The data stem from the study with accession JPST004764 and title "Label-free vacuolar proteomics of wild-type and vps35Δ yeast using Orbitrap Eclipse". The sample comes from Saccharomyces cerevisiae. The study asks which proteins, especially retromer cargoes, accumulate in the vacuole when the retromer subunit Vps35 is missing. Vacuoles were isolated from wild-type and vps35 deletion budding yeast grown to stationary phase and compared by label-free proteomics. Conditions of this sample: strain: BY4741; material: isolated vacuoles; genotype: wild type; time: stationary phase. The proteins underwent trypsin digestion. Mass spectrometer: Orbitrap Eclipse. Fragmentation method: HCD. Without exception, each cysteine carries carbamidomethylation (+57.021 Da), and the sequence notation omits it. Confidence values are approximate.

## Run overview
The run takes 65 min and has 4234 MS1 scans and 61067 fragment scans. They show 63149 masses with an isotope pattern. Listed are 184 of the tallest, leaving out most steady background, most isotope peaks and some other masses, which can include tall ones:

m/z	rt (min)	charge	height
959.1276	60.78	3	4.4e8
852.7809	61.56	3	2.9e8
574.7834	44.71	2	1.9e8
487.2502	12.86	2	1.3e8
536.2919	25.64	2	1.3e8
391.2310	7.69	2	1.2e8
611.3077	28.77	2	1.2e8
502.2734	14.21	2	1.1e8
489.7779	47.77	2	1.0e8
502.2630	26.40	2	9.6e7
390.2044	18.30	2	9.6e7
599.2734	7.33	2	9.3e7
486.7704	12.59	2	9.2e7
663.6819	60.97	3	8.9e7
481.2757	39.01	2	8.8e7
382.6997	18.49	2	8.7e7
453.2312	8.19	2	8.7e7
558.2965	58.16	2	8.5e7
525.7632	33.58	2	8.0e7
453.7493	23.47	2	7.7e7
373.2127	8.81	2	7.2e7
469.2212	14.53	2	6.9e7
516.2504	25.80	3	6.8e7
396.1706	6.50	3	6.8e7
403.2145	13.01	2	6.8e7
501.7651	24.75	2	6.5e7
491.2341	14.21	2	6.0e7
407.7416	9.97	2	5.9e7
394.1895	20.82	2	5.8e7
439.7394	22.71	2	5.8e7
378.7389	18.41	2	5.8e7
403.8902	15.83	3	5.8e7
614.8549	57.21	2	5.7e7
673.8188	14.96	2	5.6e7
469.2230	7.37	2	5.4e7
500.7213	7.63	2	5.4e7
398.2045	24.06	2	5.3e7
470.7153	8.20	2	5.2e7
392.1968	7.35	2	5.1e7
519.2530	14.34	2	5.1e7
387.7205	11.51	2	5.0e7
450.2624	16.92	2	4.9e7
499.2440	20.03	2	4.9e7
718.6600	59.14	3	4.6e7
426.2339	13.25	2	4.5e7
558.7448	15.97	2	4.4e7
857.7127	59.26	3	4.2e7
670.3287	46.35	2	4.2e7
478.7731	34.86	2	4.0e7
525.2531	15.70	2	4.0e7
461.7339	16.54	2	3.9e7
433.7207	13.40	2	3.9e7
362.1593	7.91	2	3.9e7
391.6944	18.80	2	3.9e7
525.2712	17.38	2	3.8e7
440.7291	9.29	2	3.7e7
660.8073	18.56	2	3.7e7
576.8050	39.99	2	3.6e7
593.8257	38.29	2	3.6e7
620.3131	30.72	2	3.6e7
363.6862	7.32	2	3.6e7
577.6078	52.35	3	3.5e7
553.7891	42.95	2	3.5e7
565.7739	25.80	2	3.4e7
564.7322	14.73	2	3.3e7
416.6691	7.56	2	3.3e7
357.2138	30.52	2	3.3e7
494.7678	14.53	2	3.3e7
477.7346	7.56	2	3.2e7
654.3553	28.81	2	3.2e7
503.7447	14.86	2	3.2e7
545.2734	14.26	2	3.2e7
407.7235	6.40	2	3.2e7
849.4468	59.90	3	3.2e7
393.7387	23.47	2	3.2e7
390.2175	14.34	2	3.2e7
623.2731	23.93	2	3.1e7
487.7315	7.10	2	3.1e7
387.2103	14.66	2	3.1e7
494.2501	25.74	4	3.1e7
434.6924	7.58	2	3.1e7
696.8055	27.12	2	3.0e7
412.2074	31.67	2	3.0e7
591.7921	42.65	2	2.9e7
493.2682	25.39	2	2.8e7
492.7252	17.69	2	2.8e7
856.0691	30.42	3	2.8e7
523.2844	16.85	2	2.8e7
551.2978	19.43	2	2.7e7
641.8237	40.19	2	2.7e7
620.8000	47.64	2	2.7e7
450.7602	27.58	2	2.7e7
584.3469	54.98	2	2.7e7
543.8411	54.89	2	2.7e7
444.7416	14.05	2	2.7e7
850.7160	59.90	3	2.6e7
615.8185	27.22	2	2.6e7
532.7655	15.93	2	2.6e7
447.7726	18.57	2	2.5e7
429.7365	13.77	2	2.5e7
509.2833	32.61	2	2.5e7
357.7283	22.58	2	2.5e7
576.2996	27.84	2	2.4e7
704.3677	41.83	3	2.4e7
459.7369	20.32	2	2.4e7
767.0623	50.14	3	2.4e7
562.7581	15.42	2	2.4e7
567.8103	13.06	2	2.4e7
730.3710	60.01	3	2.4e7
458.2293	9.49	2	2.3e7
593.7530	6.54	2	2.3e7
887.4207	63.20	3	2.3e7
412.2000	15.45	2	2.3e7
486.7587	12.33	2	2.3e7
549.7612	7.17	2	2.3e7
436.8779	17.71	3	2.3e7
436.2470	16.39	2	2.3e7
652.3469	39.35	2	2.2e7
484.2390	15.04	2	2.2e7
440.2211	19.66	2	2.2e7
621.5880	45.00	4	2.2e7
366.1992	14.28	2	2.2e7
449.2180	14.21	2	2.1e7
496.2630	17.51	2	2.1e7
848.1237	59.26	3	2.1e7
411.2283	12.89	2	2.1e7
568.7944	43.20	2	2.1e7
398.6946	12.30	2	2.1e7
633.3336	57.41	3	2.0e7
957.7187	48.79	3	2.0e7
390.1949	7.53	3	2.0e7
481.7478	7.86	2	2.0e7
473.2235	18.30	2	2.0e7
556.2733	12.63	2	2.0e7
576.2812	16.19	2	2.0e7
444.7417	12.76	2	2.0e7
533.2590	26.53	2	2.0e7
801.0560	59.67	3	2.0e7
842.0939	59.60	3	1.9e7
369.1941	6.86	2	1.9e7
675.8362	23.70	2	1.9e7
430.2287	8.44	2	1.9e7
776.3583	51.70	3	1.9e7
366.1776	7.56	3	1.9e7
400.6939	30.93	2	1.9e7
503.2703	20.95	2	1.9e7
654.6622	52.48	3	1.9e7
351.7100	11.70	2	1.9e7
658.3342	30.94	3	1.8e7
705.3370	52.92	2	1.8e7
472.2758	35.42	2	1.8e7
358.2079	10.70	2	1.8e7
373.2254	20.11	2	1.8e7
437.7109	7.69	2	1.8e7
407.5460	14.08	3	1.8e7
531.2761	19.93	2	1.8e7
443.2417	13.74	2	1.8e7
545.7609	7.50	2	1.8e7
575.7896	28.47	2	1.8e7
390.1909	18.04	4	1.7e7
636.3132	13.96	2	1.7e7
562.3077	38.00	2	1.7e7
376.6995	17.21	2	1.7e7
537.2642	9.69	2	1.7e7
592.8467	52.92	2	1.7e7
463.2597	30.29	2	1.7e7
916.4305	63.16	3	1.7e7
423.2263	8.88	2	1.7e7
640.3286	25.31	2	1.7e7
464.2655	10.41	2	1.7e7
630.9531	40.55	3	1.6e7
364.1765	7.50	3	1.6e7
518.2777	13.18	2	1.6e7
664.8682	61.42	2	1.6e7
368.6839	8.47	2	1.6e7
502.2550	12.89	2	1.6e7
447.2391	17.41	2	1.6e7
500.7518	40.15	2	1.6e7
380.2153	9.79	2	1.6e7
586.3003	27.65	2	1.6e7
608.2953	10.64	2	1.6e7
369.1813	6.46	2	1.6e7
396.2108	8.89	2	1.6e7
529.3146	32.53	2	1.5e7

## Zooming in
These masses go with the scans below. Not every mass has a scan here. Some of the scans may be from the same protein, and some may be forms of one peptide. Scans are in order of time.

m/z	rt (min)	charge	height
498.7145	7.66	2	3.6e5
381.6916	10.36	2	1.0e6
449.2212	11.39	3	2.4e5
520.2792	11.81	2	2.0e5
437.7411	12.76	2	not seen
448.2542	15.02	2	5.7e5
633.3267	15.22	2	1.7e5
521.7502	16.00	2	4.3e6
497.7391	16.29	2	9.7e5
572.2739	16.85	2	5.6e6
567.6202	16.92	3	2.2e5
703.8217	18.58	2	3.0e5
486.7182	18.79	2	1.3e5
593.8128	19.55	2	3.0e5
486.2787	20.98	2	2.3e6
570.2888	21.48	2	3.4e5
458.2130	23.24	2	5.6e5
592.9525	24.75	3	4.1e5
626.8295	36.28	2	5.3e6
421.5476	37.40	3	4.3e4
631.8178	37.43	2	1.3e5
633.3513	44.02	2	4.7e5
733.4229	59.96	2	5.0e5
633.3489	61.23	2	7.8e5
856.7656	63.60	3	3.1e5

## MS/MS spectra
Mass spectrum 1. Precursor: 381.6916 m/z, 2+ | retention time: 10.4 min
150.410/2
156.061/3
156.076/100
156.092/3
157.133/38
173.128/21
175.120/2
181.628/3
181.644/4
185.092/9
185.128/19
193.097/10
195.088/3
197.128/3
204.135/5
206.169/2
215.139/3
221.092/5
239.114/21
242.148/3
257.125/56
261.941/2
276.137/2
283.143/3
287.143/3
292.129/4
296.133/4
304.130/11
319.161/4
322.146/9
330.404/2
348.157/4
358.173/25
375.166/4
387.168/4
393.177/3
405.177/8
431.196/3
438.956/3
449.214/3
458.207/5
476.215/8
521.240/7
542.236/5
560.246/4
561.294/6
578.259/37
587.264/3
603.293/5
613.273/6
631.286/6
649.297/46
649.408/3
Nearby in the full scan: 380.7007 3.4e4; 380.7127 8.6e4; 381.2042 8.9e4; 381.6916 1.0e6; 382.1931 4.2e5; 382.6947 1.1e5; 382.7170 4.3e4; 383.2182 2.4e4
Interpreted peaks: -
Suggested sequence: no reliable match

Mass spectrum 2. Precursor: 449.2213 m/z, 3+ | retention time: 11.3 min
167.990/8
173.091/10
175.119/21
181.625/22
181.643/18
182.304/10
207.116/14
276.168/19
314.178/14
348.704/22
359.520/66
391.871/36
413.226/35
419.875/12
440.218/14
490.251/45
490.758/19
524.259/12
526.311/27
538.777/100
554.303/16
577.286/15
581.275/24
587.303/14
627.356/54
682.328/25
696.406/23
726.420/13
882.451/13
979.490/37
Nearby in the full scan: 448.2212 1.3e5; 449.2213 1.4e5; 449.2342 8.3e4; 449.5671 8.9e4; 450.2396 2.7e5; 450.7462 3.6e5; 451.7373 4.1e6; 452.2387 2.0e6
Interpreted peaks: 175.119 is y1; 276.168 is y2; 413.226 is y3; 207.116 is y3++; 526.311 is y4; 627.356 is y5; 314.178 is y5++; 726.420 is y6
Suggested sequence: AGTM[Oxidation]NEVTLHTR
Estimated probability: 99%
Probable co-eluting peptide: TAPPPTVTGPHDR (3+, m/z 449.23): 173.091 is b2; 524.259 is y4; 581.275 is y5; 682.328 is y6; 979.490 is y9

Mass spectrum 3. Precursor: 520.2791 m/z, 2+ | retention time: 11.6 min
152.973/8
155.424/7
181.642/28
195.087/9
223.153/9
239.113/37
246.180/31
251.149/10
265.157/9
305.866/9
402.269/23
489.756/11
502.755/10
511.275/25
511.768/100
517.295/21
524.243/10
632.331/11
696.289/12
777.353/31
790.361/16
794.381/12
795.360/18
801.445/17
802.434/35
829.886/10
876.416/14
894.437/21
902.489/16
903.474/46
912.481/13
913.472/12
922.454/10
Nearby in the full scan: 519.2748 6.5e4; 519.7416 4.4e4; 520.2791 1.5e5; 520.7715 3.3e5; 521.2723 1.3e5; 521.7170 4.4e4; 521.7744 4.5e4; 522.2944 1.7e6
Interpreted peaks: 246.180 is y2; 402.269 is y4; 801.445 is y8; 902.489 is y9; 239.113 is b2; 524.243 is b5; 794.381 is b8; 777.353 is b8-NH3; 876.416 is b9-NH3; 511.275 is parent-H2O++; 511.768 is parent-NH3++
Suggested sequence: HTGIDNGVVK
Estimated probability: 99%

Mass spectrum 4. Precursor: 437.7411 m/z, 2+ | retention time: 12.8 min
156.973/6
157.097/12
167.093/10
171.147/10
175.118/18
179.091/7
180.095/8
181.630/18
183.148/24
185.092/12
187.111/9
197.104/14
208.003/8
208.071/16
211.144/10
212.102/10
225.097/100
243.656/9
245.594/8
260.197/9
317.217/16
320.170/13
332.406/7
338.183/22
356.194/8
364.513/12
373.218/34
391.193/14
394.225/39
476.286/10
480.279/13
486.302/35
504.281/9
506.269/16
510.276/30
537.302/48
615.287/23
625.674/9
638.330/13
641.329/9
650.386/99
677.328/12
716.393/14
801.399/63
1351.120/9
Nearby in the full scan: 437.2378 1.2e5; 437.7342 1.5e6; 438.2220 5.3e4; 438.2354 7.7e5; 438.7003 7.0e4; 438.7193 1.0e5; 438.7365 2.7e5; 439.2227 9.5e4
Interpreted peaks: -
Suggested sequence: unassigned

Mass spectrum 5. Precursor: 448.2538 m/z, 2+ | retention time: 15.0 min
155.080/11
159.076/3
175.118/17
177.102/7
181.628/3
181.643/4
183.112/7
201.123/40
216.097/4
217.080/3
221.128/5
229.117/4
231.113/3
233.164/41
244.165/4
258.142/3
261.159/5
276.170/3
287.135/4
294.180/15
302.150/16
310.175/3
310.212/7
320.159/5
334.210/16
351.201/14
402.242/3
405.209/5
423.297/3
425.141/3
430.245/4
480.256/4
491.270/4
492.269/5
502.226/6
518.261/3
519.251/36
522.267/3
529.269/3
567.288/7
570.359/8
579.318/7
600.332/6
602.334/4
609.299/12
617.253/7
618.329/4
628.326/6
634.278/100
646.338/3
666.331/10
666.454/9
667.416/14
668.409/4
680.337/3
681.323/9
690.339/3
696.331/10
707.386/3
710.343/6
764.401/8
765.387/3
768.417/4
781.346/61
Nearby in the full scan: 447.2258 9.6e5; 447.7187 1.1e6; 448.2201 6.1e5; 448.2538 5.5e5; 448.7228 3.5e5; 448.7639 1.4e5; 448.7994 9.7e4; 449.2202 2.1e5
Interpreted peaks: -
Suggested sequence: no reliable match

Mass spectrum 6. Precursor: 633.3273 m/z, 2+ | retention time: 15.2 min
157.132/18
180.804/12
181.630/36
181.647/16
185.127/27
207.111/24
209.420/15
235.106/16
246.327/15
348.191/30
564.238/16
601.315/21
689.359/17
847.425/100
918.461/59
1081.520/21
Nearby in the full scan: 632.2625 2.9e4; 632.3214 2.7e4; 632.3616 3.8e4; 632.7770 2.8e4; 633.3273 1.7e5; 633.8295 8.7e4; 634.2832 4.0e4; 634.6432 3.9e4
Interpreted peaks: 689.359 is y7; 847.425 is y9; 918.461 is y10; 1081.520 is y11; 185.127 is b2; 348.191 is b3; 157.132 is a2; 207.111 is AY-CO internal; 235.106 is AY internal
Suggested sequence: LAYAGTGNNSAVK
Estimated probability: 90%

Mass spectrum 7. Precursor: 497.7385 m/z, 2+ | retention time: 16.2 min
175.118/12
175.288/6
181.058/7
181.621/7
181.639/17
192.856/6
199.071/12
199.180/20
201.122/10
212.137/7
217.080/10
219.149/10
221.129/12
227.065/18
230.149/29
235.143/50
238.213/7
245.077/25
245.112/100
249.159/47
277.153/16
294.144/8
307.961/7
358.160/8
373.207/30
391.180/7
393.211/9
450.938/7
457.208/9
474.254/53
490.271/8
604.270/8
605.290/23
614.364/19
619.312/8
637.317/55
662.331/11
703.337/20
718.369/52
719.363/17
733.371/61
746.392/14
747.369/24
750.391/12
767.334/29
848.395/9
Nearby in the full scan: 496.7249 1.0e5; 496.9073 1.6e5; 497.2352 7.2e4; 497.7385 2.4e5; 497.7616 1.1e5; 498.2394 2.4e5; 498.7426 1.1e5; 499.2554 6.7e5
Interpreted peaks: 245.112 is y2; 373.207 is y3; 474.254 is y4; 637.317 is y5; 245.077 is b2; 358.160 is b3; 619.312 is y5-H2O; 733.371 is y6-NH3; 848.395 is y7-NH3; 227.065 is b2-H2O; 217.080 is a2; 212.137 is TK-H2O internal; 230.149 is TK internal; 249.159 is LY-CO internal; 277.153 is LY internal; 393.211 is YTK internal
Suggested sequence: EDLYTKPE
Estimated probability: 99%

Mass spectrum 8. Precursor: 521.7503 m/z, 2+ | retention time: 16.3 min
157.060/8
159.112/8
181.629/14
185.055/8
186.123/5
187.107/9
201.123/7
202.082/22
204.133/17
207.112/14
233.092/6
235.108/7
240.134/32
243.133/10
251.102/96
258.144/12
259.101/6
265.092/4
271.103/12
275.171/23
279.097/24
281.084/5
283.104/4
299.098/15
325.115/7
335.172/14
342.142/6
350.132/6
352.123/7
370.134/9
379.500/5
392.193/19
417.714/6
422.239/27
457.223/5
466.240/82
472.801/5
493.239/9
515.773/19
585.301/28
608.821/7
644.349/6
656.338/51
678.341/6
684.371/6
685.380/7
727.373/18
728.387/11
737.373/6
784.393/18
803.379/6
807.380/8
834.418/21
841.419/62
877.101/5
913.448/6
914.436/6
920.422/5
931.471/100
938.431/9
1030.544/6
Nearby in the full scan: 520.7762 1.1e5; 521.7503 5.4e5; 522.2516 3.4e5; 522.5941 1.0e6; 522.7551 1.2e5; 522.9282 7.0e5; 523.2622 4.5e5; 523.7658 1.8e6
Interpreted peaks: 204.133 is y2; 275.171 is y3; 422.239 is y4; 585.301 is y5; 656.338 is y6; 727.373 is y7; 784.393 is y8; 841.419 is y9; 202.082 is b2; 259.101 is b3; 186.123 is y2-H2O; 187.107 is y2-NH3; 258.144 is y3-NH3; 938.431 is y10-NH3; 185.055 is b2-NH3; 299.098 is b4-NH3; 370.134 is b5-NH3
Suggested sequence: SNGGAAYFAGK
Estimated probability: 99%

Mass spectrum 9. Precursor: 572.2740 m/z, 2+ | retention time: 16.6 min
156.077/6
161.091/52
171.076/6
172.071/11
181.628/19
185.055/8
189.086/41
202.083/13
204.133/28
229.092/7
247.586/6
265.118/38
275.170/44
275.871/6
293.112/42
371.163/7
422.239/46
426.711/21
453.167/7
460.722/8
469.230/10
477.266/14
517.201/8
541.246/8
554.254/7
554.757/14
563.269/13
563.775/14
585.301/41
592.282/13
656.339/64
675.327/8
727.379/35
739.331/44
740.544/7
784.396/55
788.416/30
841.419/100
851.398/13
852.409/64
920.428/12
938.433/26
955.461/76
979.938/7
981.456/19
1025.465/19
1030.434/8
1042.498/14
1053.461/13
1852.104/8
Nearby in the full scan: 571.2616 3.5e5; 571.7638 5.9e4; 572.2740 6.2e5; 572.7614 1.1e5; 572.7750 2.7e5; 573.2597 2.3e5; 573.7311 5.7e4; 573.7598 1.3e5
Against scan 8, the neutral mass is about 101.05 Da heavier. Recurring here: scan 8's y2, y3, y4, y5, y6, y7, y8 and y9.
Interpreted peaks: 204.133 is y2; 275.170 is y3; 422.239 is y4; 585.301 is y5; 656.339 is y6; 727.379 is y7; 784.396 is y8; 841.419 is y9; 955.461 is y10; 1042.498 is y11; 189.086 is b2; 938.433 is y10-NH3; 1025.465 is y11-NH3; 171.076 is b2-H2O; 161.091 is a2; 563.269 is parent-H2O++; 172.071 is NG internal; 202.083 is SN internal; 229.092 is NGG internal; 563.775 is parent-H2O++ iso1
Suggested sequence: TSNGGAAYFAGK
Estimated probability: 99%

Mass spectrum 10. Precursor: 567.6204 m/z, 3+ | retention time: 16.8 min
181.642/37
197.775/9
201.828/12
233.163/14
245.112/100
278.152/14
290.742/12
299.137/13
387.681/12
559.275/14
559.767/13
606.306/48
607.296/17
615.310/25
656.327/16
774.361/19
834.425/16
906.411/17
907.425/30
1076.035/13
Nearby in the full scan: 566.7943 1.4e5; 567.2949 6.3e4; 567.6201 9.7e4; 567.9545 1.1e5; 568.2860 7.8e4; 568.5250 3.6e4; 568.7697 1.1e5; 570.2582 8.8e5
Interpreted peaks: -
Suggested sequence: no reliable match

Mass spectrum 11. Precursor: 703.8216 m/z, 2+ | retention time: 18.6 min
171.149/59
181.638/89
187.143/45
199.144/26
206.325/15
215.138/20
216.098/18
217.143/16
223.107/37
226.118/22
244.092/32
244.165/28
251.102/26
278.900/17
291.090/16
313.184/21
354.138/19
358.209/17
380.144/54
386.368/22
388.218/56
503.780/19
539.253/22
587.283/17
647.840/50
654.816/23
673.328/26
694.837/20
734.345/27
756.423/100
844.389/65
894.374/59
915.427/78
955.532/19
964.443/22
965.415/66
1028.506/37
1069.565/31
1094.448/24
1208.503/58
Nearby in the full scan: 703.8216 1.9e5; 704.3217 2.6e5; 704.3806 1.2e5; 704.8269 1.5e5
Interpreted peaks: 244.165 is y2; 358.209 is y3; 587.283 is y5; 734.345 is y6; 894.374 is y7; 965.415 is y8; 1094.448 is y9; 1208.503 is y10; 199.144 is b2; 313.184 is b3; 171.149 is a2
Suggested sequence: VVNEACFDNNPK
Estimated probability: 99%

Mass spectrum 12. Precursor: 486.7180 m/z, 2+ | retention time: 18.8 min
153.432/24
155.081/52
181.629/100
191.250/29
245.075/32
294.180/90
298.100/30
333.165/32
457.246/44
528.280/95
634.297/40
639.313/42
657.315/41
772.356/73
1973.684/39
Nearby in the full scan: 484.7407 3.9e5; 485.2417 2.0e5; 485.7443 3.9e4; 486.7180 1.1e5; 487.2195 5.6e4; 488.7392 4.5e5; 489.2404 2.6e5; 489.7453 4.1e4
Interpreted peaks: 294.180 is y2; 457.246 is y3; 528.280 is y4; 657.315 is y5; 772.356 is y6; 639.313 is y5-H2O; 298.100 is b3-H2O; 245.075 is DE internal
Suggested sequence: EADEAYFK
Estimated probability: 99%

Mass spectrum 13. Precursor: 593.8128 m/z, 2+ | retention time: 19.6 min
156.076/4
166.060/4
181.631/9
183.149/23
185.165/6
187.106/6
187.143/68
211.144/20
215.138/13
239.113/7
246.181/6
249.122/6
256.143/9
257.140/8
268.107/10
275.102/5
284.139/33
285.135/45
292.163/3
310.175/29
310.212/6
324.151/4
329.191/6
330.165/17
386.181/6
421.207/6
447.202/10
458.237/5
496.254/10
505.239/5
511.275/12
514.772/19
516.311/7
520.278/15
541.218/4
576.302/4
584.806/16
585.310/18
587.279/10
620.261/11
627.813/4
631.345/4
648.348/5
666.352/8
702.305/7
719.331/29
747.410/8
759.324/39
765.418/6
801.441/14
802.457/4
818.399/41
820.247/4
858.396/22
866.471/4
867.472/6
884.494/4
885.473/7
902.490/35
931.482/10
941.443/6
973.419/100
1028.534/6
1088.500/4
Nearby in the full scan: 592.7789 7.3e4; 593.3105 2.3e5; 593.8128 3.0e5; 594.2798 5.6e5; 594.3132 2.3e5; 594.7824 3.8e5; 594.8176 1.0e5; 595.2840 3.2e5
Against scan 3, this peptide measures about 147.07 Da heavier. Shared peaks include scan 3's y2, y8 and y9. Moved by the same mass: that scan's b2 to 386.181 (b3 here), b8 to 941.443 (b9 here).
Interpreted peaks: 246.181 is y2; 516.311 is y5; 801.441 is y8; 902.490 is y9; 520.278 is y10++; 285.135 is b2; 386.181 is b3; 941.443 is b9; 511.275 is y10-H2O++; 257.140 is a2; 584.806 is parent-H2O++; 585.310 is parent-H2O++ iso1
Suggested sequence: FHTGIDNGVVK
Estimated probability: 99%

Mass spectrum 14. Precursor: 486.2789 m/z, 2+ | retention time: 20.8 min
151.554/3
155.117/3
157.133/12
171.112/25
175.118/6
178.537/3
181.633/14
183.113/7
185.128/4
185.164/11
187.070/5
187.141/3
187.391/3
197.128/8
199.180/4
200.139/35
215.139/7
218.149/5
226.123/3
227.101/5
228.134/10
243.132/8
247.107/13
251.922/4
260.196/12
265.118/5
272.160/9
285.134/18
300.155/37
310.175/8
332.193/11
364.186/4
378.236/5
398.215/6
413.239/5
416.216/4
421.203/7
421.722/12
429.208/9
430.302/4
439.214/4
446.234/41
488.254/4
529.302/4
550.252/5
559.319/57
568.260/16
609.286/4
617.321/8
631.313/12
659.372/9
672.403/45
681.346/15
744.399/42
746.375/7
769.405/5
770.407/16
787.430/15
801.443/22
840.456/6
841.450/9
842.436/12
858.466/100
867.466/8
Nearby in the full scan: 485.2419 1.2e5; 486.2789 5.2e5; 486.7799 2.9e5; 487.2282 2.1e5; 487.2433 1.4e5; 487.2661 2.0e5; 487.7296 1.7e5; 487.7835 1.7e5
Interpreted peaks: 218.149 is y2; 332.193 is y3; 446.234 is y4; 559.319 is y5; 672.403 is y6; 801.443 is y7; 858.466 is y8; 171.112 is b2; 300.155 is b3; 413.239 is b4; 200.139 is y2-H2O; 429.208 is y4-NH3; 840.456 is y8-H2O; 272.160 is a3; 187.070 is GE internal; 215.139 is EL-CO internal; 228.134 is IN internal; 243.132 is EL internal
Suggested sequence: LGELINNAK
Estimated probability: 99%

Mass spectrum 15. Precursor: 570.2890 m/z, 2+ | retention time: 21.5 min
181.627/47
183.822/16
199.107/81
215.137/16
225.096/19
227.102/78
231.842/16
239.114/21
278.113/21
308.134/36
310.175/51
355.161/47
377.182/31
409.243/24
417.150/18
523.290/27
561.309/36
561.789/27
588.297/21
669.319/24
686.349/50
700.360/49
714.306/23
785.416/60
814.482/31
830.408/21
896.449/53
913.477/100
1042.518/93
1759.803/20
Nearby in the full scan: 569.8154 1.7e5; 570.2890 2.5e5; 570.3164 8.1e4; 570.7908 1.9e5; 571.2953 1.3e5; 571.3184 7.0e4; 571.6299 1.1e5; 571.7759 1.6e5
Interpreted peaks: 310.175 is y2; 409.243 is y3; 523.290 is y4; 686.349 is y5; 785.416 is y6; 913.477 is y7; 1042.518 is y8; 227.102 is b2; 355.161 is b3; 830.408 is b7; 669.319 is y5-NH3; 896.449 is y7-NH3; 714.306 is b6-NH3; 199.107 is a2; 278.113 is YN internal; 377.182 is VYN internal
Suggested sequence: PEQVYNVYK
Estimated probability: 99%

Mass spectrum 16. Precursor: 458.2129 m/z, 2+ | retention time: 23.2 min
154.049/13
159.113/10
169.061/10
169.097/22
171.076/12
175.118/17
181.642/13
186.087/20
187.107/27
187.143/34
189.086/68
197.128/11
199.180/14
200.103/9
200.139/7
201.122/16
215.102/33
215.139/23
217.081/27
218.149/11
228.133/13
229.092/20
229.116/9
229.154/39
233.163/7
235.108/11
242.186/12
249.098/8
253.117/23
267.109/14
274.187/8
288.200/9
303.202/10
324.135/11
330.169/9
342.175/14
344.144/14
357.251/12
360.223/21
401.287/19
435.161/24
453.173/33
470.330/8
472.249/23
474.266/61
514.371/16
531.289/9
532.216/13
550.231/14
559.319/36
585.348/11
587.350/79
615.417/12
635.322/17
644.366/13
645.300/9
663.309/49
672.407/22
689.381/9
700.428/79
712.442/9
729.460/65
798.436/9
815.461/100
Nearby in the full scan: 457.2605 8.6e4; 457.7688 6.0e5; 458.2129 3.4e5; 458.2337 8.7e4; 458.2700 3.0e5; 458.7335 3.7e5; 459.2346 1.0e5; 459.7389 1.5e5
Interpreted peaks: 253.117 is y2; 267.109 is b2; 324.135 is b3; 453.173 is b4; 550.231 is b5; 663.309 is b6; 235.108 is y2-H2O; 249.098 is b2-H2O; 435.161 is b4-H2O; 532.216 is b5-H2O; 645.300 is b6-H2O
Suggested sequence: EHGEPLFS
Estimated probability: 70%

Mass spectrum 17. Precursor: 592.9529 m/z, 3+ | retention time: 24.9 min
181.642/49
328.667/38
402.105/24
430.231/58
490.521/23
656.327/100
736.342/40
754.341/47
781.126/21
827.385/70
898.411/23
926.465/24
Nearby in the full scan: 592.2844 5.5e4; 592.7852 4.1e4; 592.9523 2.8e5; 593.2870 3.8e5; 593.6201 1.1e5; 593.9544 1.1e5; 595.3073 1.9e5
Interpreted peaks: 430.231 is y4; 656.327 is y6; 328.667 is y6++; 827.385 is y8; 926.465 is y9; 754.341 is b6; 736.342 is b6-H2O
Suggested sequence: KDYIM[Oxidation]SPVGNPEGPEK
Estimated probability: 90%

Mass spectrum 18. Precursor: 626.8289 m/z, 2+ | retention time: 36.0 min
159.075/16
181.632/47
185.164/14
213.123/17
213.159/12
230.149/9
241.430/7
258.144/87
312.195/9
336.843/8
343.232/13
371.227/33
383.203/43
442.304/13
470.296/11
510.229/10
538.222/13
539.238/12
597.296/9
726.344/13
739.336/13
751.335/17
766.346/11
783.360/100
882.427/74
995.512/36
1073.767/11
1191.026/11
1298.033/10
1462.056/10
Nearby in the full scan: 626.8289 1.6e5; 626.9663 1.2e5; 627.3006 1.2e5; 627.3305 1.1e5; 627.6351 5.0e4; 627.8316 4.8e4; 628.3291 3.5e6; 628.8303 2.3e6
Interpreted peaks: 383.203 is y3; 597.296 is y5; 726.344 is y6; 783.360 is y7; 882.427 is y8; 995.512 is y9; 159.075 is b2; 258.144 is b3; 371.227 is b4; 470.296 is b5; 230.149 is a3; 343.232 is a4; 442.304 is a5; 185.164 is VI-CO internal; 213.159 is VI internal
Suggested sequence: TGVIVGEDVHNL
Estimated probability: 99%

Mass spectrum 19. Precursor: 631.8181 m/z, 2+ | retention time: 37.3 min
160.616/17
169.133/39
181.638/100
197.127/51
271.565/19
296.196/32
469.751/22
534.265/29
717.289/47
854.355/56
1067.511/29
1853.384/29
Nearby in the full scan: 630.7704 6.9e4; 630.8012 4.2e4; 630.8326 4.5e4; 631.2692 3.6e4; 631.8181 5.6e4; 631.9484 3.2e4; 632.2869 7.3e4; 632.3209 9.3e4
Interpreted peaks: 717.289 is y6; 854.355 is y7; 197.127 is b2; 296.196 is b3; 169.133 is a2
Suggested sequence: PVVLHSDHCAK
Estimated probability: 90%

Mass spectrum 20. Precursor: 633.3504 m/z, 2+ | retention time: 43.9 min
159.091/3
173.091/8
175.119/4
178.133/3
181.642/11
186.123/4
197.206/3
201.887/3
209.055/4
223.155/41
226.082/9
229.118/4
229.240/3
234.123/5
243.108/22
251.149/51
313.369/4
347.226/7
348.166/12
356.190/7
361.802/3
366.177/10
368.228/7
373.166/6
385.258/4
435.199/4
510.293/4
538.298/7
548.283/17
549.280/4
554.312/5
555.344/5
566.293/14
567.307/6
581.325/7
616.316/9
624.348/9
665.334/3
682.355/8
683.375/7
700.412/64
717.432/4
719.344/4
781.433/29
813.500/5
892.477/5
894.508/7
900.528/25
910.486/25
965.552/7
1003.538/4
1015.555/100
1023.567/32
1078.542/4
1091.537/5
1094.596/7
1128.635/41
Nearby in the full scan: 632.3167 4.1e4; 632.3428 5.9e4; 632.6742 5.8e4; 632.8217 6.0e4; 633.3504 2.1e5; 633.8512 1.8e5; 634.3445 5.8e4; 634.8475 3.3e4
Interpreted peaks: 175.119 is y1; 385.258 is y3; 700.412 is y6; 813.500 is y7; 900.528 is y8; 1015.555 is y9; 1128.635 is y10; 251.149 is b2; 366.177 is b3; 566.293 is b5; 368.228 is y3-NH3; 348.166 is b3-H2O; 435.199 is b4-H2O; 548.283 is b5-H2O; 223.155 is a2; 538.298 is a5; 624.348 is parent-H2O++; 229.118 is LD internal
Suggested sequence: HLDSLPFAPLR
Estimated probability: 99%

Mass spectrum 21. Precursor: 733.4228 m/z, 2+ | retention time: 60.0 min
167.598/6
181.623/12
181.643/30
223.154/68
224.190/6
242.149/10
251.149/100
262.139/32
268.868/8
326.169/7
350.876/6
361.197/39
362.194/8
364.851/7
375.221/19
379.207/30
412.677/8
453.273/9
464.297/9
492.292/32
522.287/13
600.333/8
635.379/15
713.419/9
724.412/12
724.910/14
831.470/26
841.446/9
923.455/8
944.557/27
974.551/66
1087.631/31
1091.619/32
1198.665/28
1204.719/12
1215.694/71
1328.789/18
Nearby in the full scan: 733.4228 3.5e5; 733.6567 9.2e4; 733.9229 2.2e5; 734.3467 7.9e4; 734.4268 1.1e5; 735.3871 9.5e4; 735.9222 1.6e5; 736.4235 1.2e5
Interpreted peaks: 262.139 is y2; 375.221 is y3; 522.287 is y4; 635.379 is y5; 974.551 is y8; 1087.631 is y9; 1215.694 is y10; 1328.789 is y11; 251.149 is b2; 379.207 is b3; 492.292 is b4; 831.470 is b7; 944.557 is b8; 1091.619 is b9; 1204.719 is b10; 1198.665 is y10-NH3; 361.197 is b3-H2O; 223.154 is a2; 464.297 is a4; 724.412 is parent-H2O++; 724.910 is parent-NH3++; 242.149 is LQ internal; 453.273 is LPLE internal; 600.333 is PLELF internal; 713.419 is PLELFI internal
Suggested sequence: HLQLPLELFIDK
Estimated probability: 99%

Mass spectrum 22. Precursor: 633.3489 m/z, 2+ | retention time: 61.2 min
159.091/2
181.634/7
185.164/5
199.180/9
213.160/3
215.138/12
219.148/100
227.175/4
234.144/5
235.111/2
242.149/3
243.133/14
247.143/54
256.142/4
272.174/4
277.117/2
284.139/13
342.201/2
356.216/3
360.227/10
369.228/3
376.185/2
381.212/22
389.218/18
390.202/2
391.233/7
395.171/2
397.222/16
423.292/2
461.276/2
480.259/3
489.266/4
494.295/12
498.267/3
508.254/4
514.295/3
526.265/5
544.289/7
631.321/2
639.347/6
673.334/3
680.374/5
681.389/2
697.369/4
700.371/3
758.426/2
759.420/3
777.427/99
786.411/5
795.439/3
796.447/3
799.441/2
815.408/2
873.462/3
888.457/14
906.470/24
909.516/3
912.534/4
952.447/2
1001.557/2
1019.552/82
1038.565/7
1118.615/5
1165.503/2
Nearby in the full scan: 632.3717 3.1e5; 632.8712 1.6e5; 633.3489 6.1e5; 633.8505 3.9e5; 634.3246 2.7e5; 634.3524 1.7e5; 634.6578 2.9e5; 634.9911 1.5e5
Interpreted peaks: 234.144 is y2; 381.212 is y3; 494.295 is y4; 680.374 is y5; 777.427 is y6; 389.218 is y6++; 906.470 is y7; 1019.552 is y8; 1118.615 is y9; 247.143 is b2; 360.227 is b3; 489.266 is b4; 759.420 is y6-H2O; 888.457 is y7-H2O; 219.148 is a2; 461.276 is a4; 185.164 is VL-CO internal; 213.160 is VL internal; 215.138 is LE-CO internal; 243.133 is LE internal; 256.142 is PW-CO internal; 284.139 is PW internal; 342.201 is VLE internal; 397.222 is PWI internal; 526.265 is LEPW internal; 544.289 is PWIF internal; 631.321 is PWIFS internal; 159.091 is imm W
Suggested sequence: FVLEPWIFSK
Estimated probability: 99%

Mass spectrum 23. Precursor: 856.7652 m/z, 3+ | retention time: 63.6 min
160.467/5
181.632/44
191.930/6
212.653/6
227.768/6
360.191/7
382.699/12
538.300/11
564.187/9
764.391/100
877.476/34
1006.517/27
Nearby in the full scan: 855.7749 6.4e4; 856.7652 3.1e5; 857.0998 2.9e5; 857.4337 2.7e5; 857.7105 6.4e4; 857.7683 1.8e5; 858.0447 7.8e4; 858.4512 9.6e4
Interpreted peaks: 538.300 is y4; 764.391 is y6; 382.699 is y6++; 877.476 is y7; 1006.517 is y8
Suggested sequence: FQSSPLLLFGEDDLELPEYSLR
Estimated probability: 60%

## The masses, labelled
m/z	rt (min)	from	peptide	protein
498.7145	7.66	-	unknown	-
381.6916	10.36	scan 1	unknown	-
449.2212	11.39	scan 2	AGTM[Oxidation]NEVTLHTR	PBN1
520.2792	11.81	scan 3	HTGIDNGVVK	FBA1
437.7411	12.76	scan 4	unknown	-
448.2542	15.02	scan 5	unknown	-
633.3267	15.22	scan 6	LAYAGTGNNSAVK	RPN2
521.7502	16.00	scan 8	SNGGAAYFAGK	FBA1
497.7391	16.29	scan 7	EDLYTKPE	FBA1
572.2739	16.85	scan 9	TSNGGAAYFAGK	FBA1
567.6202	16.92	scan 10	unknown	-
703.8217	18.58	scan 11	VVNEACFDNNPK	YBR056W
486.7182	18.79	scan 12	EADEAYFK	FBA1
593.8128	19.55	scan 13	FHTGIDNGVVK	FBA1
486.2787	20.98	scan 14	LGELINNAK	YBR056W
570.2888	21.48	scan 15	PEQVYNVYK	FBA1
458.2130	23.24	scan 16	EHGEPLFS (uncertain)	FBA1, if the peptide is right
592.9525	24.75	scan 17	KDYIM[Oxidation]SPVGNPEGPEK	FBA1
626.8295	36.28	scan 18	TGVIVGEDVHNL	FBA1
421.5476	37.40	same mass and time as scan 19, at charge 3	PVVLHSDHCAK	FBA1
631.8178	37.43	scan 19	PVVLHSDHCAK	FBA1
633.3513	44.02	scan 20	HLDSLPFAPLR	YBR056W
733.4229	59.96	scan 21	HLQLPLELFIDK	PBN1
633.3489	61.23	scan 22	FVLEPWIFSK	YBR056W
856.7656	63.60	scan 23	FQSSPLLLFGEDDLELPEYSLR (uncertain)	PBN1, if the peptide is right

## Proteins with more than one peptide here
- Scans 2 and 21: 2 peptides of Protein PBN1 (PBN1, P25580). These scans cover residues 250-261 and 297-308 of its 416 residues. Scan 23 may belong here too.
- Scans 3, 7, 8, 9, 12, 13, 15, 17, 18 and 19: 10 peptides of Fructose-bisphosphate aldolase (FBA1, P14540). These scans cover residues 11-22, 62-73, 104-114, 125-132, 194-208, 275-285 and 308-323 of its 359 residues. Scan 16 may belong here too.
- Scans 11, 14, 20 and 22: 4 peptides of Uncharacterized glycosyl hydrolase YBR056W (YBR056W, P38081). These scans cover residues 55-64, 137-147, 159-167 and 233-244 of its 501 residues.